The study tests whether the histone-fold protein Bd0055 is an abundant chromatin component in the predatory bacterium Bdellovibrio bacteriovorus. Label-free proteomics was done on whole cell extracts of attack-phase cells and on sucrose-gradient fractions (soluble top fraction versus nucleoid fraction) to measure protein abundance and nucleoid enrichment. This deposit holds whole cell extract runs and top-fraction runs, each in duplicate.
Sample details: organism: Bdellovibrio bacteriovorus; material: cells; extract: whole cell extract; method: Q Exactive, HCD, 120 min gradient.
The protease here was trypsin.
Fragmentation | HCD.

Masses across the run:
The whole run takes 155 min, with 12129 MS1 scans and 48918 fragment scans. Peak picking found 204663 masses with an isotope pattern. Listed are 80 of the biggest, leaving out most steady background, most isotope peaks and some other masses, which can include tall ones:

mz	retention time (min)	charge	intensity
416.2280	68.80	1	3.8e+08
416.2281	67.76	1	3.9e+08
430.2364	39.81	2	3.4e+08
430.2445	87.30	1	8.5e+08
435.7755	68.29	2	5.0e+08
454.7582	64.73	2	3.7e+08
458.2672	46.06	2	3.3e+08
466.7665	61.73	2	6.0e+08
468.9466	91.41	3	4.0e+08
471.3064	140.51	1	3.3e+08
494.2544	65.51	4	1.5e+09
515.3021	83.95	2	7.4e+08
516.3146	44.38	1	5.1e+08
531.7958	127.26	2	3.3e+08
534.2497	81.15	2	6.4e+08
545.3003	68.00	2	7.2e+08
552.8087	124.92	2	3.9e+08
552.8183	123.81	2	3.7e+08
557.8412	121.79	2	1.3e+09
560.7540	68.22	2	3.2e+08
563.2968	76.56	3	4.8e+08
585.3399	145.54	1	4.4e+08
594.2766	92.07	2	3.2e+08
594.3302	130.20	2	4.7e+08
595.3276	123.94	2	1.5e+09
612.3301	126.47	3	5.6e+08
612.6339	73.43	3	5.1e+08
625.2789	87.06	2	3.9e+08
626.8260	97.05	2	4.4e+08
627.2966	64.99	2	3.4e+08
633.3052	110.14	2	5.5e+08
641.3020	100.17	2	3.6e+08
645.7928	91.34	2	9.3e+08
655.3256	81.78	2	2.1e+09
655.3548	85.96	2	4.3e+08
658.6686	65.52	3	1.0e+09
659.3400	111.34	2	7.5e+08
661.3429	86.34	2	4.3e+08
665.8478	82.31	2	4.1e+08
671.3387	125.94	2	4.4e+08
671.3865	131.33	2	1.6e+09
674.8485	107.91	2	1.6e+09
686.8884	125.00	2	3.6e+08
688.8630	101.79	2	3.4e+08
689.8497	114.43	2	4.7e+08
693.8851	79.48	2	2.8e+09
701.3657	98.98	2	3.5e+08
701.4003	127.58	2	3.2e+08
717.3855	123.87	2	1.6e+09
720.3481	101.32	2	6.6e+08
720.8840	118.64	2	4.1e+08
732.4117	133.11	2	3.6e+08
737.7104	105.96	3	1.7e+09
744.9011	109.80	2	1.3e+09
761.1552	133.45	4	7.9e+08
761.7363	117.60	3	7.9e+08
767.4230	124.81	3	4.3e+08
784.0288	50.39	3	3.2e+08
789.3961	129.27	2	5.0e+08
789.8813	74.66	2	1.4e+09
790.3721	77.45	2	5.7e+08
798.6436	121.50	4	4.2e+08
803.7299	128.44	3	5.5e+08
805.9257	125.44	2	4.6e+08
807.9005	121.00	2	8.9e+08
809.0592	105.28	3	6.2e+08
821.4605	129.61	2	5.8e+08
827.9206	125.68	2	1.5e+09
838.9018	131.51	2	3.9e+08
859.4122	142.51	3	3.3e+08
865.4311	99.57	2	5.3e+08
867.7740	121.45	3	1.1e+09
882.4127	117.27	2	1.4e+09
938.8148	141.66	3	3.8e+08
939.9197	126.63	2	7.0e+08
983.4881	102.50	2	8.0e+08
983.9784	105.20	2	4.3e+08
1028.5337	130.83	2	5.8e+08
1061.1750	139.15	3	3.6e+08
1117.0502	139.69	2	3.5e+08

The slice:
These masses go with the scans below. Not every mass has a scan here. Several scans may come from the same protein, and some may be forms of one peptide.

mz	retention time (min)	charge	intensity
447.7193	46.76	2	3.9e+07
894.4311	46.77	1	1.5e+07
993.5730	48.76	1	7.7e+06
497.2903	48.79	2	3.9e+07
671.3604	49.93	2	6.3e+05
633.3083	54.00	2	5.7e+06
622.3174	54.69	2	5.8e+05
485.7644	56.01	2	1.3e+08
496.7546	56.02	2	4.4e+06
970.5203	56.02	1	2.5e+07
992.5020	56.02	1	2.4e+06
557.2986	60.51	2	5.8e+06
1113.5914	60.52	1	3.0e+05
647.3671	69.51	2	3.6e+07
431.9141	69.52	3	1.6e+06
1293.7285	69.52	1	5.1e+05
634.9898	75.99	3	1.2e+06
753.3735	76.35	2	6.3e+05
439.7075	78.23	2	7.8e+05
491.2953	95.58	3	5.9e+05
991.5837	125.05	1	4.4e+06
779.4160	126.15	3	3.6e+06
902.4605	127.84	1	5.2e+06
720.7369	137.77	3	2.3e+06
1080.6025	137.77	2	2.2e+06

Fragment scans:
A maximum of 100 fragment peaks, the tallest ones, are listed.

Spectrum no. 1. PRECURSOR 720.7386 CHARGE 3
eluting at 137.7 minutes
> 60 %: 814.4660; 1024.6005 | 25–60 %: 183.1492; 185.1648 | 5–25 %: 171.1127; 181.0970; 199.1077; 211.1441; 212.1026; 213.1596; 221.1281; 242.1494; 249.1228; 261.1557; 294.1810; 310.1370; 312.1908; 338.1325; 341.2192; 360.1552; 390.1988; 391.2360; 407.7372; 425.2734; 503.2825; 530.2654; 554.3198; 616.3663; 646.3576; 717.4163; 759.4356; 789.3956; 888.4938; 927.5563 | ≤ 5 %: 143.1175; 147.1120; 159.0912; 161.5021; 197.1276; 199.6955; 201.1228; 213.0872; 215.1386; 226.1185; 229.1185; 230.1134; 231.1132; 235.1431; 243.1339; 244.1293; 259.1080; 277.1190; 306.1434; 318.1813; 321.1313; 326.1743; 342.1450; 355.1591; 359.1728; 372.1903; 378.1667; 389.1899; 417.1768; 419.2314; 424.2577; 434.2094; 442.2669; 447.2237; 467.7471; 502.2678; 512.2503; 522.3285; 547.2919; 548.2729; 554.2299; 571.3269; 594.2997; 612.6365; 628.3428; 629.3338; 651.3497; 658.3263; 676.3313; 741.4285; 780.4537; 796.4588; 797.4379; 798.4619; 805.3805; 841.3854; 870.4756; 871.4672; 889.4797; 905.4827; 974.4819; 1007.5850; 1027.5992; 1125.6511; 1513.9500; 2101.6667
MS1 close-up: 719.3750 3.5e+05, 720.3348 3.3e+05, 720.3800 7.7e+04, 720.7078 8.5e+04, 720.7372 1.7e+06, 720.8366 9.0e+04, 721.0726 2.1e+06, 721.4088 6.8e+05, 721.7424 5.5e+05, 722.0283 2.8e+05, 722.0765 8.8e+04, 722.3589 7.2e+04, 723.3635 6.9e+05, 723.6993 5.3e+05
Matched peaks: 147.1120 = y1 +K; 261.1557 = y2 +N; 390.1988 = y3 +E; 503.2825 = y4 +L; 616.3663 = y5 +I; 717.4163 = y6 +T; 814.4660 = y7 +P; 407.7372 = y7(2+); 927.5563 = y8 +L; 1024.6005 = y9 +P; 1125.6511 = y10 +T; 213.1596 = b2 +VI; 341.2192 = b3 +Q; 442.2669 = b4 +T; 646.3576 = b6 +FG; 759.4356 = b7 +I; 888.4938 = b8 +E; 244.1293 = y2-NH3; 372.1903 = y3-H2O; 796.4588 = y7-H2O; 797.4379 = y7-NH3; 1007.5850 = y9-NH3; 554.3198 = y10-H2O(2+); 424.2577 = b4-H2O; 571.3269 = b5-H2O; 628.3428 = b6-H2O; 629.3338 = b6-NH3; 741.4285 = b7-H2O; 870.4756 = b8-H2O; 871.4672 = b8-NH3; 185.1648 = a2; 143.1175 = int(GI-CO); 171.1127 = int(GI); 181.0970 = int(TP-H2O); 183.1492 = int(PL-CO); 197.1276 = int(TI-H2O); 199.1077 = int(TP); 211.1441 = int(PL); 212.1026 = int(QT-H2O); 215.1386 = int(TI); 221.1281 = int(TF-CO); 230.1134 = int(QT); 231.1132 = int(TF-H2O); 242.1494 = int(IQ); 243.1339 = int(IE); 249.1228 = int(TF); 259.1080 = int(EF-H2O); 277.1190 = int(EF); 294.1810 = int(TPL-H2O); 306.1434 = int(TFG); 312.1908 = int(TPL); 318.1813 = int(FGI); 360.1552 = int(EFT-H2O); 378.1667 = int(EFT); 419.2314 = int(TFGI); 425.2734 = int(LPTI); 447.2237 = int(FGIE); 522.3285 = int(PLPTI)
Call: VIQTFGIEFTPLPTILENK
Est. probability: 0.99

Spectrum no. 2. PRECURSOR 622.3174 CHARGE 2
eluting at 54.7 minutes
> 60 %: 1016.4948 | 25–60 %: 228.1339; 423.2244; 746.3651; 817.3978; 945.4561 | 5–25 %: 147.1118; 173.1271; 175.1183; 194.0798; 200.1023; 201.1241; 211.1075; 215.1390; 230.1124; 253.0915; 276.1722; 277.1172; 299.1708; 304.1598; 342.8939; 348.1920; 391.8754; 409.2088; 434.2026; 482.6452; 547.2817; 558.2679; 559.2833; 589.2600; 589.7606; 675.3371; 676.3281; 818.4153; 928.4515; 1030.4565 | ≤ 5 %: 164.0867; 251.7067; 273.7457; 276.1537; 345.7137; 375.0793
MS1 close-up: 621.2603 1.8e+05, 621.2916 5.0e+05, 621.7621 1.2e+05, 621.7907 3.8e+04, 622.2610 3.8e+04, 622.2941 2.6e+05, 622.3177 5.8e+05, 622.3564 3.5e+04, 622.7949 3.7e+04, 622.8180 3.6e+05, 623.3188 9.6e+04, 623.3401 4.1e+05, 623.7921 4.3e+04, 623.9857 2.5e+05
Matched peaks: 175.1183 = y1 +R; 304.1598 = y2 +E; 675.3371 = y5 +ELE; 746.3651 = y6 +A; 817.3978 = y7 +A; 409.2088 = y7(2+); 945.4561 = y8 +Q; 1016.4948 = y9 +A; 228.1339 = b2 +VQ; 299.1708 = b3 +A; 211.1075 = b2-NH3; 200.1023 = int(QA)
Call: VQAQAAELEER
Est. probability: 0.99

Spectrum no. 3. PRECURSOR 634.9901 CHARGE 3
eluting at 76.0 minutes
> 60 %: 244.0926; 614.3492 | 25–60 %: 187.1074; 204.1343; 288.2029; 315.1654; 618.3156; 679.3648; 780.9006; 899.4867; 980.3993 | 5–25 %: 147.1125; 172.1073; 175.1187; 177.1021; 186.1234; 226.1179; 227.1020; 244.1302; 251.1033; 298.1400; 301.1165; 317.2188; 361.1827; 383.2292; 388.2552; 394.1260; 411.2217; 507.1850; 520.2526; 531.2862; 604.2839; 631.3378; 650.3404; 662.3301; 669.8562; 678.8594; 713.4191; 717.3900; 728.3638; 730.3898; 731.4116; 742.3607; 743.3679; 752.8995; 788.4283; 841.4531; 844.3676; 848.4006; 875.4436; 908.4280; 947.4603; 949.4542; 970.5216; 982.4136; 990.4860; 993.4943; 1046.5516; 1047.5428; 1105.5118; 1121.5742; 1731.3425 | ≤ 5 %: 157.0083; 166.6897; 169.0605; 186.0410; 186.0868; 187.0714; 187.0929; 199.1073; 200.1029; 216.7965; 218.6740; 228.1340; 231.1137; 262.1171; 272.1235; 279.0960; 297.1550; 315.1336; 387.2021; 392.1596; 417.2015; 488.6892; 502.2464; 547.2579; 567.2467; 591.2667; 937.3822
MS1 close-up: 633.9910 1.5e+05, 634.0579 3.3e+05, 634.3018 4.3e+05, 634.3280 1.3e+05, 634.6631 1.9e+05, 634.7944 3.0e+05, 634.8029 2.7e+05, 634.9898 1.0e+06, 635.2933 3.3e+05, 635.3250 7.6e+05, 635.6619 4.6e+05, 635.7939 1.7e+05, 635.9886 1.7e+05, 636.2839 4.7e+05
Matched peaks: 147.1125 = y1 +K; 204.1343 = y2 +G; 317.2188 = y3 +I; 388.2552 = y4 +A; 614.3492 = y6 +PE; 713.4191 = y7 +V; 899.4867 = y9 +GE; 970.5216 = y10 +A; 650.3404 = y13(2+) +SGK(+57.02); 678.8594 = y14(2+) +G; 780.9006 = y16(2+) +GF; 244.0926 = b3 +AGD; 547.2579 = b6 +VGF; 186.1234 = y2-H2O; 187.1074 = y2-NH3; 669.8562 = y14-H2O(2+); 262.1171 = int(GFG); 272.1235 = int(GDV); 298.1400 = int(PEA); 411.2217 = int(PEAI); 679.3648 = y14(2+) 13C
Call: AGDVGFGSGK(+57.02)AGEVPEAIGK
Est. probability: 0.70
Other contenders: something unlisted [0.30]

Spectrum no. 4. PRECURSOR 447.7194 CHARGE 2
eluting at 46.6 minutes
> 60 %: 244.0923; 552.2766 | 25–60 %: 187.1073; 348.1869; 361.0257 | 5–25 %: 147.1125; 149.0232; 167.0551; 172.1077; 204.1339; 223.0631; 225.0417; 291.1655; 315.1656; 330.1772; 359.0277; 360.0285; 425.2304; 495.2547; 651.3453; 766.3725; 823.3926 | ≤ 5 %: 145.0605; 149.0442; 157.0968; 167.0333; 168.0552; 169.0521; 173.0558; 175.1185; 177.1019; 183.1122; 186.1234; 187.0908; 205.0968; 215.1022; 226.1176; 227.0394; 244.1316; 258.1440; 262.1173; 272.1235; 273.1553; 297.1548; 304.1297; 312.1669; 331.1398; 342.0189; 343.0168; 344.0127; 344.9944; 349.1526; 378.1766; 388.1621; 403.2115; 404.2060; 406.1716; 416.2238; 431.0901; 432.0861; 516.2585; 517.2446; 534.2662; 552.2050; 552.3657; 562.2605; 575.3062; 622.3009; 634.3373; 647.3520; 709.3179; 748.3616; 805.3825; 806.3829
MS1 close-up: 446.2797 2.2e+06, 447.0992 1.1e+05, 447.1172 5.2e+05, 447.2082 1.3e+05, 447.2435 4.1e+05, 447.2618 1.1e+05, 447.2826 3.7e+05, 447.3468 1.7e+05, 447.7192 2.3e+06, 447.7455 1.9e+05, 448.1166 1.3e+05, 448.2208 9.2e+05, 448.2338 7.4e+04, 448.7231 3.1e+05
Matched peaks: 147.1125 = y1 +K; 204.1339 = y2 +G; 291.1655 = y3 +S; 348.1869 = y4 +G; 495.2547 = y5 +F; 552.2766 = y6 +G; 651.3453 = y7 +V; 766.3725 = y8 +D; 823.3926 = y9 +G; 244.0923 = b3 +AGD; 186.1234 = y2-H2O; 187.1073 = y2-NH3; 273.1553 = y3-H2O; 330.1772 = y4-H2O; 534.2662 = y6-H2O; 748.3616 = y8-H2O; 805.3825 = y9-H2O; 145.0605 = int(GS); 157.0968 = int(VG); 173.0558 = int(GD); 177.1019 = int(GF-CO); 205.0968 = int(GF); 215.1022 = int(DV); 262.1173 = int(GFG); 272.1235 = int(GDV); 349.1526 = int(GFGS)
Call: AGDVGFGSGK
Est. probability: 0.99

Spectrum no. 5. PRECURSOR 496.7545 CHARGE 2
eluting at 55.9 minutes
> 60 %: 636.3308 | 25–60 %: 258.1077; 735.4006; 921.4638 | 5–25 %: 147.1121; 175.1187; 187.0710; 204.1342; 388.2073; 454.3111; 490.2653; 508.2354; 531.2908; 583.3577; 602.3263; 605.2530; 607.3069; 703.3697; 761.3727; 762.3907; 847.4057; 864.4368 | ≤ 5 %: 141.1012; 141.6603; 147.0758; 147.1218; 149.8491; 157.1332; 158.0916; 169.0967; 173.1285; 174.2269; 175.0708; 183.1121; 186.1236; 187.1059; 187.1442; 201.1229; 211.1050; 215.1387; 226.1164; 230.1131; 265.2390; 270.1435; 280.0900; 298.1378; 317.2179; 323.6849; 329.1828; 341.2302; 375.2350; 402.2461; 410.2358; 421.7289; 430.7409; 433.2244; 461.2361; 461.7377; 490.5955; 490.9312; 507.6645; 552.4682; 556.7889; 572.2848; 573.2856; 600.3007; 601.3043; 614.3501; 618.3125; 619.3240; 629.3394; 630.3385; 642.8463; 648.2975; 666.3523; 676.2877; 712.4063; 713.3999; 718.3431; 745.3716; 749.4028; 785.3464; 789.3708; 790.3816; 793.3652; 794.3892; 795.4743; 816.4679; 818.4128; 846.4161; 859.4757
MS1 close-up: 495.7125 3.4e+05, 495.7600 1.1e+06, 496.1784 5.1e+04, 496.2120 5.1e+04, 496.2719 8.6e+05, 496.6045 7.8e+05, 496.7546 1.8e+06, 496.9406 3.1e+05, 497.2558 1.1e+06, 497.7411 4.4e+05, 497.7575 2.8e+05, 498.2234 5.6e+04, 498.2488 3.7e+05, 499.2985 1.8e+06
Matched peaks: 147.1121 = y1 +K; 204.1342 = y2 +G; 317.2179 = y3 +I; 270.1435 = y5(2+) +E(+21.98)A; 636.3308 = y6 +P; 735.4006 = y7 +V; 864.4368 = y8 +E; 921.4638 = y9 +G; 461.2361 = y9(2+); 258.1077 = b3 +AGE; 605.2530 = b6 +VPE(+21.98); 676.2877 = b7 +A; 789.3708 = b8 +I; 186.1236 = y2-H2O; 187.1059 = y2-NH3; 230.1131 = a3; 648.2975 = a7; 187.0710 = int(GE)
Call: AGEVPEAIGK plus a sodium ion in place of a proton (+21.982 Da), site not determined
Est. probability: 0.90

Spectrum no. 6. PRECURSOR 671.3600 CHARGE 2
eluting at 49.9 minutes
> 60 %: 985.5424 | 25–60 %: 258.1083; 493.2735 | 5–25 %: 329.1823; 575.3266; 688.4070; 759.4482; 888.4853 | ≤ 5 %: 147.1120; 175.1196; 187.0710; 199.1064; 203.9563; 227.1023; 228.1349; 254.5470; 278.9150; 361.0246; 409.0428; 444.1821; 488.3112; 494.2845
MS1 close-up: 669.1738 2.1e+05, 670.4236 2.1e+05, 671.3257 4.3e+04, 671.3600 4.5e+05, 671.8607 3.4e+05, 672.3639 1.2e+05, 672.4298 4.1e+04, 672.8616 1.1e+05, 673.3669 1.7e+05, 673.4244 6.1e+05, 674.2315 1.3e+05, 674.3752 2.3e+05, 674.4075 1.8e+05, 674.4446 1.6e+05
Matched peaks: 175.1196 = y1 +R; 575.3266 = y5; 688.4070 = y6 +I; 759.4482 = y7 +A; 888.4853 = y8 +E; 985.5424 = y9 +P; 493.2735 = y9(2+); 258.1083 = b3 +AGE; 187.0710 = int(GE); 199.1064 = int(PE-CO); 227.1023 = int(PE)
Call: AGEVPEAIGK(+57.02)ASR
Est. probability: 0.70
Other contenders: something unlisted [0.30]

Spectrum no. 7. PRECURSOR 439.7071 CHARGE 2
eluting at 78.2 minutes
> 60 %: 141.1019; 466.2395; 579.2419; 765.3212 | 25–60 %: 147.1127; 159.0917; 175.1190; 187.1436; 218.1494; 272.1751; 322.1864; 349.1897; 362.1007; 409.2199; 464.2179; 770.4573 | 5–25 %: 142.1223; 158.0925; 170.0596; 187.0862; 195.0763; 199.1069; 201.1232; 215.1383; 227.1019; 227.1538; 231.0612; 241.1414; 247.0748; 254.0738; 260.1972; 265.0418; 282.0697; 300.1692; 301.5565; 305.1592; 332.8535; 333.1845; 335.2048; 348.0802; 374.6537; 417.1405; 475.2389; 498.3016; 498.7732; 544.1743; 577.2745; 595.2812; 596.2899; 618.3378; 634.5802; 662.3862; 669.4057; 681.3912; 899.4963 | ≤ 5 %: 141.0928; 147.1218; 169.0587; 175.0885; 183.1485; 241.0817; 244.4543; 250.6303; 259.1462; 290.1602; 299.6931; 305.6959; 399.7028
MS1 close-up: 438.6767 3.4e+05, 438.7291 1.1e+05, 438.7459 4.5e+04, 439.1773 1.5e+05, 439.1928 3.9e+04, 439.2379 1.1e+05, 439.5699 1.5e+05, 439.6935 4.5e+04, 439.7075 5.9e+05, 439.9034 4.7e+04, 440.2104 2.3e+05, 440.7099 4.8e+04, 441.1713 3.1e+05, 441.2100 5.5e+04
Matched peaks: 147.1127 = y1 +K; 218.1494 = y2 +A; 349.1897 = y3 +M; 464.2179 = y4 +D; 579.2419 = y5 +D; 765.3212 = y6 +W; 300.1692 = b2 +LW; 201.1232 = y2-NH3; 374.6537 = y6-NH3(2+); 272.1751 = a2; 362.1007 = int(DDM); 417.1405 = int(WDD); 159.0917 = Imm-W
Call: LWDDMAK
Est. probability: 0.99

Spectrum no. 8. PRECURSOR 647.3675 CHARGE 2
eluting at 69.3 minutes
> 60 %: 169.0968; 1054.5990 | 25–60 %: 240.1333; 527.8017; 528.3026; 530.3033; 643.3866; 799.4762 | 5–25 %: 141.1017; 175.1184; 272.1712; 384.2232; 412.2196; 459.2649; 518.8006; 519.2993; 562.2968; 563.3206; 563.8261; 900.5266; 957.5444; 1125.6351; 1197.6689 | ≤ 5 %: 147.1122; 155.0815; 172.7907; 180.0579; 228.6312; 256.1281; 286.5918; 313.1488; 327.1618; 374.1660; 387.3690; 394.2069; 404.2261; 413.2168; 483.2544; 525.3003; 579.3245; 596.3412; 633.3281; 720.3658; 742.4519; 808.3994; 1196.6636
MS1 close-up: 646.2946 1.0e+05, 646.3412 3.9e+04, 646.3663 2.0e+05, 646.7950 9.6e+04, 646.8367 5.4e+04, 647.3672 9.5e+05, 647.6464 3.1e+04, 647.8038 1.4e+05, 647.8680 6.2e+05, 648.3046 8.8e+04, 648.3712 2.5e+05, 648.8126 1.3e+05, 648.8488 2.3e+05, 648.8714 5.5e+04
Matched peaks: 175.1184 = y1 +R; 459.2649 = y5; 530.3033 = y6 +A; 643.3866 = y7 +I; 742.4519 = y8 +V; 799.4762 = y9 +G; 900.5266 = y10 +T; 957.5444 = y11 +G; 1054.5990 = y12 +P; 527.8017 = y12(2+); 1125.6351 = y13 +A; 563.3206 = y13(2+); 1196.6636 = y14 +A; 169.0968 = b2 +PA; 240.1333 = b3 +A; 394.2069 = b5 +PG; 518.8006 = y12-H2O(2+); 633.3281 = b8-H2O; 141.1017 = a2; 155.0815 = int(PG); 256.1281 = int(PGT); 313.1488 = int(PGTG); 412.2196 = int(PGTGV); 525.3003 = int(PGTGVI); 519.2993 = y12-H2O(2+) 13C; 528.3026 = y12(2+) 13C
Call: PAAPGTGVIAGGAVR
Est. probability: 0.99

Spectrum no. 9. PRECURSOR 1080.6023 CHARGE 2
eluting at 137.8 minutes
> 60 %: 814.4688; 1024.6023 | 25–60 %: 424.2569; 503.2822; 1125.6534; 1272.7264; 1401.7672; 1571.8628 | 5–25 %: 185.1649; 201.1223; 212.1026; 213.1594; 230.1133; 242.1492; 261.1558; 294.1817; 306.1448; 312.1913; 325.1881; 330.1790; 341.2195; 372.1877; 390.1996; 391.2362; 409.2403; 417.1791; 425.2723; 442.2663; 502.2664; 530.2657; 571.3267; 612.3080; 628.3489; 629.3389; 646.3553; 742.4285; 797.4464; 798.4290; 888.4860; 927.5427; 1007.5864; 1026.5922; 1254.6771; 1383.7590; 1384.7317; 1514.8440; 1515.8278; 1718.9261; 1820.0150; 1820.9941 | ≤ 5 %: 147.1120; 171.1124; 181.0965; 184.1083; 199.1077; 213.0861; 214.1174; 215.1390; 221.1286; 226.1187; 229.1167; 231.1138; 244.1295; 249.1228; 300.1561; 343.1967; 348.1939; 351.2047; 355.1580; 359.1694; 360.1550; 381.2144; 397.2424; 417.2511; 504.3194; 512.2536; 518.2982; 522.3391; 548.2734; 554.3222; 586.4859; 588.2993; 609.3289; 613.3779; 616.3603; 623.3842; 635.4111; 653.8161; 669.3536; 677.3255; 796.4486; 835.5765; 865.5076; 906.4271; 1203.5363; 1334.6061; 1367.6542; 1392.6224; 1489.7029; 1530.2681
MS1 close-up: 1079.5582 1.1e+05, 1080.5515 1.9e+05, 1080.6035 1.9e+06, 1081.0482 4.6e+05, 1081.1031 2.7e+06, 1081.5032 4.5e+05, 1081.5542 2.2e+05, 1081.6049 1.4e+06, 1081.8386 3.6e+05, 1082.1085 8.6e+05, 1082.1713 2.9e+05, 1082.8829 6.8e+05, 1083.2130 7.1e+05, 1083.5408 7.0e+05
The same neutral mass as scan 1, at another charge and at about the same time. The peaks in common include that scan's y2, y3, y4, y5, y7, y8, y9 and y10.
Matched peaks: 147.1120 = y1 +K; 261.1558 = y2 +N; 390.1996 = y3 +E; 503.2822 = y4 +L; 616.3603 = y5 +I; 814.4688 = y7 +PT; 927.5427 = y8 +L; 1024.6023 = y9 +P; 1125.6534 = y10 +T; 1272.7264 = y11 +F; 1401.7672 = y12 +E; 1514.8440 = y13 +I; 1571.8628 = y14 +G; 1718.9261 = y15 +F; 1820.0150 = y16 +T; 213.1594 = b2 +VI; 341.2195 = b3 +Q; 442.2663 = b4 +T; 646.3553 = b6 +FG; 888.4860 = b8 +IE; 244.1295 = y2-NH3; 372.1877 = y3-H2O; 796.4486 = y7-H2O; 797.4464 = y7-NH3; 1007.5864 = y9-NH3; 554.3222 = y10-H2O(2+); 1383.7590 = y12-H2O; 1384.7317 = y12-NH3; 424.2569 = b4-H2O; 571.3267 = b5-H2O; 628.3489 = b6-H2O; 629.3389 = b6-NH3; 185.1649 = a2; 171.1124 = int(GI); 181.0965 = int(TP-H2O); 199.1077 = int(TP); 212.1026 = int(QT-H2O); 215.1390 = int(TI); 221.1286 = int(TF-CO); 230.1133 = int(QT); 231.1138 = int(TF-H2O); 242.1492 = int(IQ); 249.1228 = int(TF); 294.1817 = int(TPL-H2O); 300.1561 = int(GIE); 306.1448 = int(TFG); 312.1913 = int(TPL); 325.1881 = int(IQT-H2O); 343.1967 = int(IQT); 425.2723 = int(LPTI); 635.4111 = int(PLPTIL)
Call: VIQTFGIEFTPLPTILENK
Est. probability: 0.99

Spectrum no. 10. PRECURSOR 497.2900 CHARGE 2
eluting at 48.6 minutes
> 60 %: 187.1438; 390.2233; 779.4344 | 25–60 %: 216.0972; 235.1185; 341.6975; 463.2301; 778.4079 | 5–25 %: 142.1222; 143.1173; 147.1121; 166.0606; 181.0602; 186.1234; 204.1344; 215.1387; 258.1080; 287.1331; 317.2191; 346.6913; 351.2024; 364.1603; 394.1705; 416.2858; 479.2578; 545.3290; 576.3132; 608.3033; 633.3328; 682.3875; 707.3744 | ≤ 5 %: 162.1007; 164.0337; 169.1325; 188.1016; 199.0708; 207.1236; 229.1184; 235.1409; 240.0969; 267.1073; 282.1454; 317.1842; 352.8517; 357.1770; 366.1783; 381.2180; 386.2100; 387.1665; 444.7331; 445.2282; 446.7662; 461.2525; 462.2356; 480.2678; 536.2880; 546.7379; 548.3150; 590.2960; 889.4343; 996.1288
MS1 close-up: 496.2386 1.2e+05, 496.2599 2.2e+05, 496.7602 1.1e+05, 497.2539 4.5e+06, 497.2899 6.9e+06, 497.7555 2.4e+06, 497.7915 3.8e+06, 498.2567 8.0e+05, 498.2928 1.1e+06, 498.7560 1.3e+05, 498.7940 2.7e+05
Matched peaks: 147.1121 = y1 +K; 204.1344 = y2 +G; 317.2191 = y3 +I; 416.2858 = y4 +V; 545.3290 = y5 +E; 682.3875 = y6 +H; 341.6975 = y6(2+); 779.4344 = y7 +P; 390.2233 = y7(2+); 446.7662 = y8(2+) +I; 215.1387 = b2 +TI; 186.1234 = y2-H2O; 381.2180 = y7-H2O(2+); 187.1438 = a2; 207.1236 = int(PH-CO); 229.1184 = int(EV); 235.1185 = int(PH); 267.1073 = int(HE); 364.1603 = int(PHE); 366.1783 = int(HEV); 463.2301 = int(PHEV); 576.3132 = int(PHEVI); 633.3328 = int(PHEVIG)
Call: TIPHEVIGK
Est. probability: 0.99
Apparently also in the isolation window: SQAVEQFGK/2 at m/z 497.25, with 216.0972 = b2; 287.1331 = b3; 351.2024 = y3; 479.2578 = y4; 608.3033 = y5; 707.3744 = y6; 778.4079 = y7

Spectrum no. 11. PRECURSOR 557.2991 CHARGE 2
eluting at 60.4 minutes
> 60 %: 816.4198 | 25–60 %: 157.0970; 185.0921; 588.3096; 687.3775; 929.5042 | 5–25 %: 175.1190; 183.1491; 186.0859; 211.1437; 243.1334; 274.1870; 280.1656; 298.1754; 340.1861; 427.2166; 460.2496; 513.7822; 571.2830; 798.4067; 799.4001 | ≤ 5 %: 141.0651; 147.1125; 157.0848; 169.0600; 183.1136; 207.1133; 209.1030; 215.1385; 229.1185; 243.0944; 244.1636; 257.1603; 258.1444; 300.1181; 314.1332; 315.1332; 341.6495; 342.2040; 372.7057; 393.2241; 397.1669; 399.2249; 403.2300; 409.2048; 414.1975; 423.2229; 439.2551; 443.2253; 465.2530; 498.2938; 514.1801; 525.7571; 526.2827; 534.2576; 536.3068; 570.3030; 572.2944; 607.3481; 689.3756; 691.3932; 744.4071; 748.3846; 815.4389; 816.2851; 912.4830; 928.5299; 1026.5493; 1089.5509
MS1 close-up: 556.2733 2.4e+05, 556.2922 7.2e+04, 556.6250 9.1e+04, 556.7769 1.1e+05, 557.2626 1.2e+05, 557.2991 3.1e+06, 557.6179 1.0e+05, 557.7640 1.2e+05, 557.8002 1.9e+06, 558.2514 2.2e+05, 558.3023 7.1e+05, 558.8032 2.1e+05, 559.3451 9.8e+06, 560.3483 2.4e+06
Matched peaks: 175.1190 = y1 +R; 274.1870 = y2 +V; 403.2300 = y3 +E; 460.2496 = y4 +G; 588.3096 = y5 +Q; 687.3775 = y6 +V; 816.4198 = y7 +E; 929.5042 = y8 +I; 465.2530 = y8(2+); 1026.5493 = y9 +P; 513.7822 = y9(2+); 185.0921 = b2 +SP; 298.1754 = b3 +I; 427.2166 = b4 +E; 526.2827 = b5 +V; 257.1603 = y2-NH3; 443.2253 = y4-NH3; 570.3030 = y5-H2O; 571.2830 = y5-NH3; 798.4067 = y7-H2O; 799.4001 = y7-NH3; 912.4830 = y8-NH3; 280.1656 = b3-H2O; 409.2048 = b4-H2O; 157.0970 = a2; 399.2249 = a4; 498.2938 = a5; 183.1491 = int(PI-CO); 186.0859 = int(QG); 211.1437 = int(PI); 215.1385 = int(IE-CO); 229.1185 = int(EV); 243.1334 = int(IE); 340.1861 = int(PIE); 342.2040 = int(IEV); 414.1975 = int(EVQG); 439.2551 = int(PIEV)
Call: SPIEVQGEVR
Est. probability: 0.99

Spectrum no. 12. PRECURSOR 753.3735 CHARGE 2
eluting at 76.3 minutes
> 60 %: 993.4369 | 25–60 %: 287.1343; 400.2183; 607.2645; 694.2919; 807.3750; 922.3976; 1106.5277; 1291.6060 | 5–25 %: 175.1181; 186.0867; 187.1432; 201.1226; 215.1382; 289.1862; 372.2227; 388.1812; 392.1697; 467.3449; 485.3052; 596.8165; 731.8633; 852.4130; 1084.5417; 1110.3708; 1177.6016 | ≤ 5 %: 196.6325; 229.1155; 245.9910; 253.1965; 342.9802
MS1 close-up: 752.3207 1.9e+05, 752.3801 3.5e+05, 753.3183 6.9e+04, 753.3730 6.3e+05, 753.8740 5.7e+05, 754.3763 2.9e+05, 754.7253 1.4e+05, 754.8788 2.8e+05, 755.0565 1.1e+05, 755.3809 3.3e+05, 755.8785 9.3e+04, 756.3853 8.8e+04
Matched peaks: 175.1181 = y1 +R; 392.1697 = y3 +GC(+57.02); 607.2645 = y5 +SQ; 694.2919 = y6 +S; 807.3750 = y7 +L; 922.3976 = y8 +D; 993.4369 = y9 +A; 1106.5277 = y10 +L; 1291.6060 = y12 +GQ; 215.1382 = b2 +IT; 400.2183 = b4 +GQ; 187.1432 = a2; 372.2227 = a4; 186.0867 = int(GQ); 201.1226 = int(LS); 229.1155 = int(DL); 287.1343 = int(TGQ)
Call: ITGQLADLSSQGC(+57.02)R
Est. probability: 0.99

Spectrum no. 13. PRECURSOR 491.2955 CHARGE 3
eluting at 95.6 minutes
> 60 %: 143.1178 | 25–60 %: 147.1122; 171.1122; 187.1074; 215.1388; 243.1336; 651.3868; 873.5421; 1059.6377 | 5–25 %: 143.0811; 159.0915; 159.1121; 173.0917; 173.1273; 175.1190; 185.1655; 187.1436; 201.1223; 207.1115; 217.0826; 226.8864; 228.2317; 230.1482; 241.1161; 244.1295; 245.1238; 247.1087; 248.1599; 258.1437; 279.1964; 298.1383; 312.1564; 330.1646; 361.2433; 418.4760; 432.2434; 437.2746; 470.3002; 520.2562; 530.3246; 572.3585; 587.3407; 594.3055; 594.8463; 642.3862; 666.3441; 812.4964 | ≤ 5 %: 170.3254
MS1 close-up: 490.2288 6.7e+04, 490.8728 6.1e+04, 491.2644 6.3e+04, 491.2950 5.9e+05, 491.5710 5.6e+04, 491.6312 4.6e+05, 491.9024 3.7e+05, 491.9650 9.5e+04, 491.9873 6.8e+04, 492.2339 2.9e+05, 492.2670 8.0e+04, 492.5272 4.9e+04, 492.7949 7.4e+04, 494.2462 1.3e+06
Matched peaks: 147.1122 = y1 +K; 248.1599 = y2 +T; 361.2433 = y3 +L; 873.5421 = y8; 437.2746 = y8(2+); 1059.6377 = y10 +SV; 530.3246 = y10(2+); 594.8463 = y11(2+) +E; 651.3868 = y12(2+) +L; 171.1122 = b2 +AV; 230.1482 = y2-H2O; 642.3862 = y12-H2O(2+); 143.1178 = a2; 159.1121 = int(SV-CO); 187.1074 = int(SV); 187.1436 = int(LT-CO); 215.1388 = int(LT); 217.0826 = int(ES); 243.1336 = int(LE); 244.1295 = int(KD); 312.1564 = int(LES-H2O); 330.1646 = int(LES); 470.3002 = int(KDIL)
Call: AVLESVGVKDILTK
Est. probability: 0.99

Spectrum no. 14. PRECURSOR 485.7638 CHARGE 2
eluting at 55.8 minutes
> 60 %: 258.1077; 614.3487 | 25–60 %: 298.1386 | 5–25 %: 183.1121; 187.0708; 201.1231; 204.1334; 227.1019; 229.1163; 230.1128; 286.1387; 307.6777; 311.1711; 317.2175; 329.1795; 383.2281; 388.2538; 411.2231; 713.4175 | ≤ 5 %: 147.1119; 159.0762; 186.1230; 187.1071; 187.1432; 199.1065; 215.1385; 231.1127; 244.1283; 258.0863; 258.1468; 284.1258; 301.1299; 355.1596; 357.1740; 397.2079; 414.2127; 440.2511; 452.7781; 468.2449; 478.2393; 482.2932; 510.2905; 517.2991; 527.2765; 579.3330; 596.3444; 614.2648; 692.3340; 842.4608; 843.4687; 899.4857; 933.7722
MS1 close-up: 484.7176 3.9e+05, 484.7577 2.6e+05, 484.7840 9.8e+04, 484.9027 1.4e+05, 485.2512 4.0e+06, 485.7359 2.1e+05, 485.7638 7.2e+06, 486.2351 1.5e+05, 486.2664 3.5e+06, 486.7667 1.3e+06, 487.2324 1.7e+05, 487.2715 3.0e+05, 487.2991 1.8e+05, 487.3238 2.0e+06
Against scan 5, the neutral mass is about 21.98 Da lighter. Recurring here: scan 5's b3, y1, y2 and y3. Shifted by that mass: scan 5's y6 to 614.3487, y7 to 713.4175, y8 to 842.4608, y9 to 899.4857.
Matched peaks: 147.1119 = y1 +K; 204.1334 = y2 +G; 317.2175 = y3 +I; 388.2538 = y4 +A; 517.2991 = y5 +E; 614.3487 = y6 +P; 307.6777 = y6(2+); 713.4175 = y7 +V; 842.4608 = y8 +E; 899.4857 = y9 +G; 258.1077 = b3 +AGE; 357.1740 = b4 +V; 186.1230 = y2-H2O; 187.1071 = y2-NH3; 596.3444 = y6-H2O; 230.1128 = a3; 329.1795 = a4; 159.0762 = int(GE-CO); 187.0708 = int(GE); 199.1065 = int(PE-CO); 201.1231 = int(EV-CO); 227.1019 = int(PE); 229.1163 = int(EV); 286.1387 = int(GEV); 298.1386 = int(PEA); 397.2079 = int(VPEA); 411.2231 = int(PEAI); 468.2449 = int(PEAIG); 843.4687 = y8 13C
Call: AGEVPEAIGK
Est. probability: 0.99

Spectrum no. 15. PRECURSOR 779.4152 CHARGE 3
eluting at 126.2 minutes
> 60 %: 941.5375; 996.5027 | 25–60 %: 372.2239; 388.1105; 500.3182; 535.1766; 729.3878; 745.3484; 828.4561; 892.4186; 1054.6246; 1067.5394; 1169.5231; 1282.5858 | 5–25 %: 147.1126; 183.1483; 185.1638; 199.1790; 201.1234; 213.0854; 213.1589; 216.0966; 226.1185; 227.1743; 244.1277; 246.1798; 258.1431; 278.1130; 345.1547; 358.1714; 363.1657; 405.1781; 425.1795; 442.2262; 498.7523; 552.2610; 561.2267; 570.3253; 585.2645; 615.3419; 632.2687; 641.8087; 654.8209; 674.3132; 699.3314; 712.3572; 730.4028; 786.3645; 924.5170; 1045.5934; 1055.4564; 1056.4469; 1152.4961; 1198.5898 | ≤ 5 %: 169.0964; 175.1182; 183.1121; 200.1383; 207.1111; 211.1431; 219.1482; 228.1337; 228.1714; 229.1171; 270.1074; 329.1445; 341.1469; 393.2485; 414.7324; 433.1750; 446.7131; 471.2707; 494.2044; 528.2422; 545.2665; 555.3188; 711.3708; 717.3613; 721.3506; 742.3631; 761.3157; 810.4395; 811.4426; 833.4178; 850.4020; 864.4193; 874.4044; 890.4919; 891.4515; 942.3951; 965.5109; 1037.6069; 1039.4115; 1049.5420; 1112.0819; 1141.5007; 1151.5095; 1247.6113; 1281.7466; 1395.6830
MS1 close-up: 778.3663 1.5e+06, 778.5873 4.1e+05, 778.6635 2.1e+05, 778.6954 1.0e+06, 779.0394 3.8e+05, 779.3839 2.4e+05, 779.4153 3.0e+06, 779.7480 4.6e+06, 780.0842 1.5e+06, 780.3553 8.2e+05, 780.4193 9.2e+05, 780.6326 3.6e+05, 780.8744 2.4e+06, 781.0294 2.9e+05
Matched peaks: 147.1126 = y1 +K; 372.2239 = y3 +PQ; 500.3182 = y4 +K; 615.3419 = y5 +D; 729.3878 = y6 +N; 828.4561 = y7 +V; 414.7324 = y7(2+); 941.5375 = y8 +L; 471.2707 = y8(2+); 1054.6246 = y9 +I; 1281.7466 = y11 +NI; 1112.0819 = y19(2+); 211.1431 = b2 +IP; 674.3132 = b6; 745.3484 = b7 +A; 892.4186 = b8 +F; 1169.5231 = b10 +YN; 1395.6830 = b12 +II; 258.1431 = y2-NH3; 711.3708 = y6-H2O; 712.3572 = y6-NH3; 810.4395 = y7-H2O; 924.5170 = y8-NH3; 1037.6069 = y9-NH3; 528.2422 = b5-H2O; 874.4044 = b8-H2O; 1151.5095 = b10-H2O; 1152.4961 = b10-NH3; 183.1483 = a2; 864.4193 = a8; 185.1638 = int(LV-CO); 199.1790 = int(II-CO); 200.1383 = int(NI-CO); 213.0854 = int(PD); 213.1589 = int(LV); 226.1185 = int(PQ); 227.1743 = int(II); 228.1337 = int(NI); 244.1277 = int(DK); 270.1074 = int(PDG); 278.1130 = int(YN); 329.1445 = int(VND); 358.1714 = int(NDK); 363.1657 = int(YQA); 425.1795 = int(FYN); 442.2262 = int(LVND); 561.2267 = int(PDGYQ); 632.2687 = int(PDGYQA)
Call: IPDGYQAFYNIILVNDKPQK
Est. probability: 0.99

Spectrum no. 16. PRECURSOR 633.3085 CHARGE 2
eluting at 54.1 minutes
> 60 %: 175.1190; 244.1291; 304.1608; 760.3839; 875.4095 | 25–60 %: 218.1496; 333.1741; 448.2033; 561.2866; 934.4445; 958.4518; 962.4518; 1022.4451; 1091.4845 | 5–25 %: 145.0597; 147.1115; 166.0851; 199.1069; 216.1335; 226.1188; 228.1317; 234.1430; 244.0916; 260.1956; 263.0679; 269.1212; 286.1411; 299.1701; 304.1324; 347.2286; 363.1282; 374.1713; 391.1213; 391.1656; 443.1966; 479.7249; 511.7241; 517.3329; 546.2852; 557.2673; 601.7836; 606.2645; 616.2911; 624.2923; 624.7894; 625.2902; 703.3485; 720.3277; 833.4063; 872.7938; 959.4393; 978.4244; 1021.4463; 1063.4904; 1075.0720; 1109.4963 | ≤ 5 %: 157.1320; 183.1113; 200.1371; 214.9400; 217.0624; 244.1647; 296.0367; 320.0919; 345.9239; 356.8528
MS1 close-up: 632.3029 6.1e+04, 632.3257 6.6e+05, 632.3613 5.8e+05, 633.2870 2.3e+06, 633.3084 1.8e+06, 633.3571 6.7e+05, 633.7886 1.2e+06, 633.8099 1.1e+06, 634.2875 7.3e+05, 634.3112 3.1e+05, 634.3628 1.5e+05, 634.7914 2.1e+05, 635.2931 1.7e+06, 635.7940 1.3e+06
Against scan 2, the neutral mass is about 21.98 Da heavier. Recurring here: that scan's b2, b3, y1 and y2.
Matched peaks: 175.1190 = y1 +R; 304.1608 = y2 +E; 546.2852 = y4 +LE; 228.1317 = b2 +VQ; 299.1701 = b3 +A; 720.3277 = b7; 833.4063 = b8 +L; 962.4518 = b9 +E; 1091.4845 = b10 +E; 1021.4463 = y9-NH3; 200.1371 = a2; 624.2923 = p-H2O(2+); 624.7894 = p-NH3(2+)
Call: VQAQAAELEER with a sodium ion in place of a proton (+21.982 Da); the site is not settled
Est. probability: 0.90

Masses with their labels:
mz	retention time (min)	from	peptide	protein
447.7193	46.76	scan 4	AGDVGFGSGK	rpsE
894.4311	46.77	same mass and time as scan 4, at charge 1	AGDVGFGSGK	rpsE
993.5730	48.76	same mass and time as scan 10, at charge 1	TIPHEVIGK	rpsE
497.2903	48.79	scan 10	TIPHEVIGK	rpsE
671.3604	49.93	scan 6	AGEVPEAIGK(+57.02)ASR (uncertain)	rpsE, if the peptide is right
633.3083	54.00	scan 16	VQAQAAELEER with a sodium ion in place of a proton (+21.982 Da); the site is not settled	rpsE
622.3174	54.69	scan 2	VQAQAAELEER	rpsE
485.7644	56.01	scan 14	AGEVPEAIGK	rpsE
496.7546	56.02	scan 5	AGEVPEAIGK with a sodium ion in place of a proton (+21.982 Da); the site is not settled	rpsE
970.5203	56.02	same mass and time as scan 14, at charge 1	AGEVPEAIGK	rpsE
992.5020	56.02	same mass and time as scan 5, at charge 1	AGEVPEAIGK with a sodium ion in place of a proton (+21.982 Da) (unlocalised)	rpsE
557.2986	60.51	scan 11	SPIEVQGEVR	yugS
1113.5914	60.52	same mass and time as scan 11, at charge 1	SPIEVQGEVR	yugS
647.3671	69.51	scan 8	PAAPGTGVIAGGAVR	rpsE
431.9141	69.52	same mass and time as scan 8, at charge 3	PAAPGTGVIAGGAVR	rpsE
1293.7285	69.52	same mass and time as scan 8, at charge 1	PAAPGTGVIAGGAVR	rpsE
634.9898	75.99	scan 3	AGDVGFGSGK(+57.02)AGEVPEAIGK (uncertain)	rpsE, if the peptide is right
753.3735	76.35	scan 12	ITGQLADLSSQGC(+57.02)R	yugS
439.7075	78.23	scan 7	LWDDMAK	yugS
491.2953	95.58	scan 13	AVLESVGVKDILTK	rpsE
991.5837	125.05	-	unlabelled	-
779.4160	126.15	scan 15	IPDGYQAFYNIILVNDKPQK	yugS
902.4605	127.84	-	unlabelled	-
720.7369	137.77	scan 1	VIQTFGIEFTPLPTILENK	yugS
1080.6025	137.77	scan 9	VIQTFGIEFTPLPTILENK	yugS

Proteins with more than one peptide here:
- Scans 1, 7, 9, 11, 12 and 15: 5 peptides of Hemolysin (yugS, Q6MQ43). These scans cover residues 18-24, 114-147, 173-182 and 192-210 of its 225 residues.
- Scans 2, 4, 5, 8, 10, 13, 14 and 16: 6 peptides of Small ribosomal subunit protein uS5 (rpsE, Q6MJ29). These scans cover residues 4-14, 43-62, 81-89 and 99-127 of its 152 residues. Scans 3 and 6 may belong here too.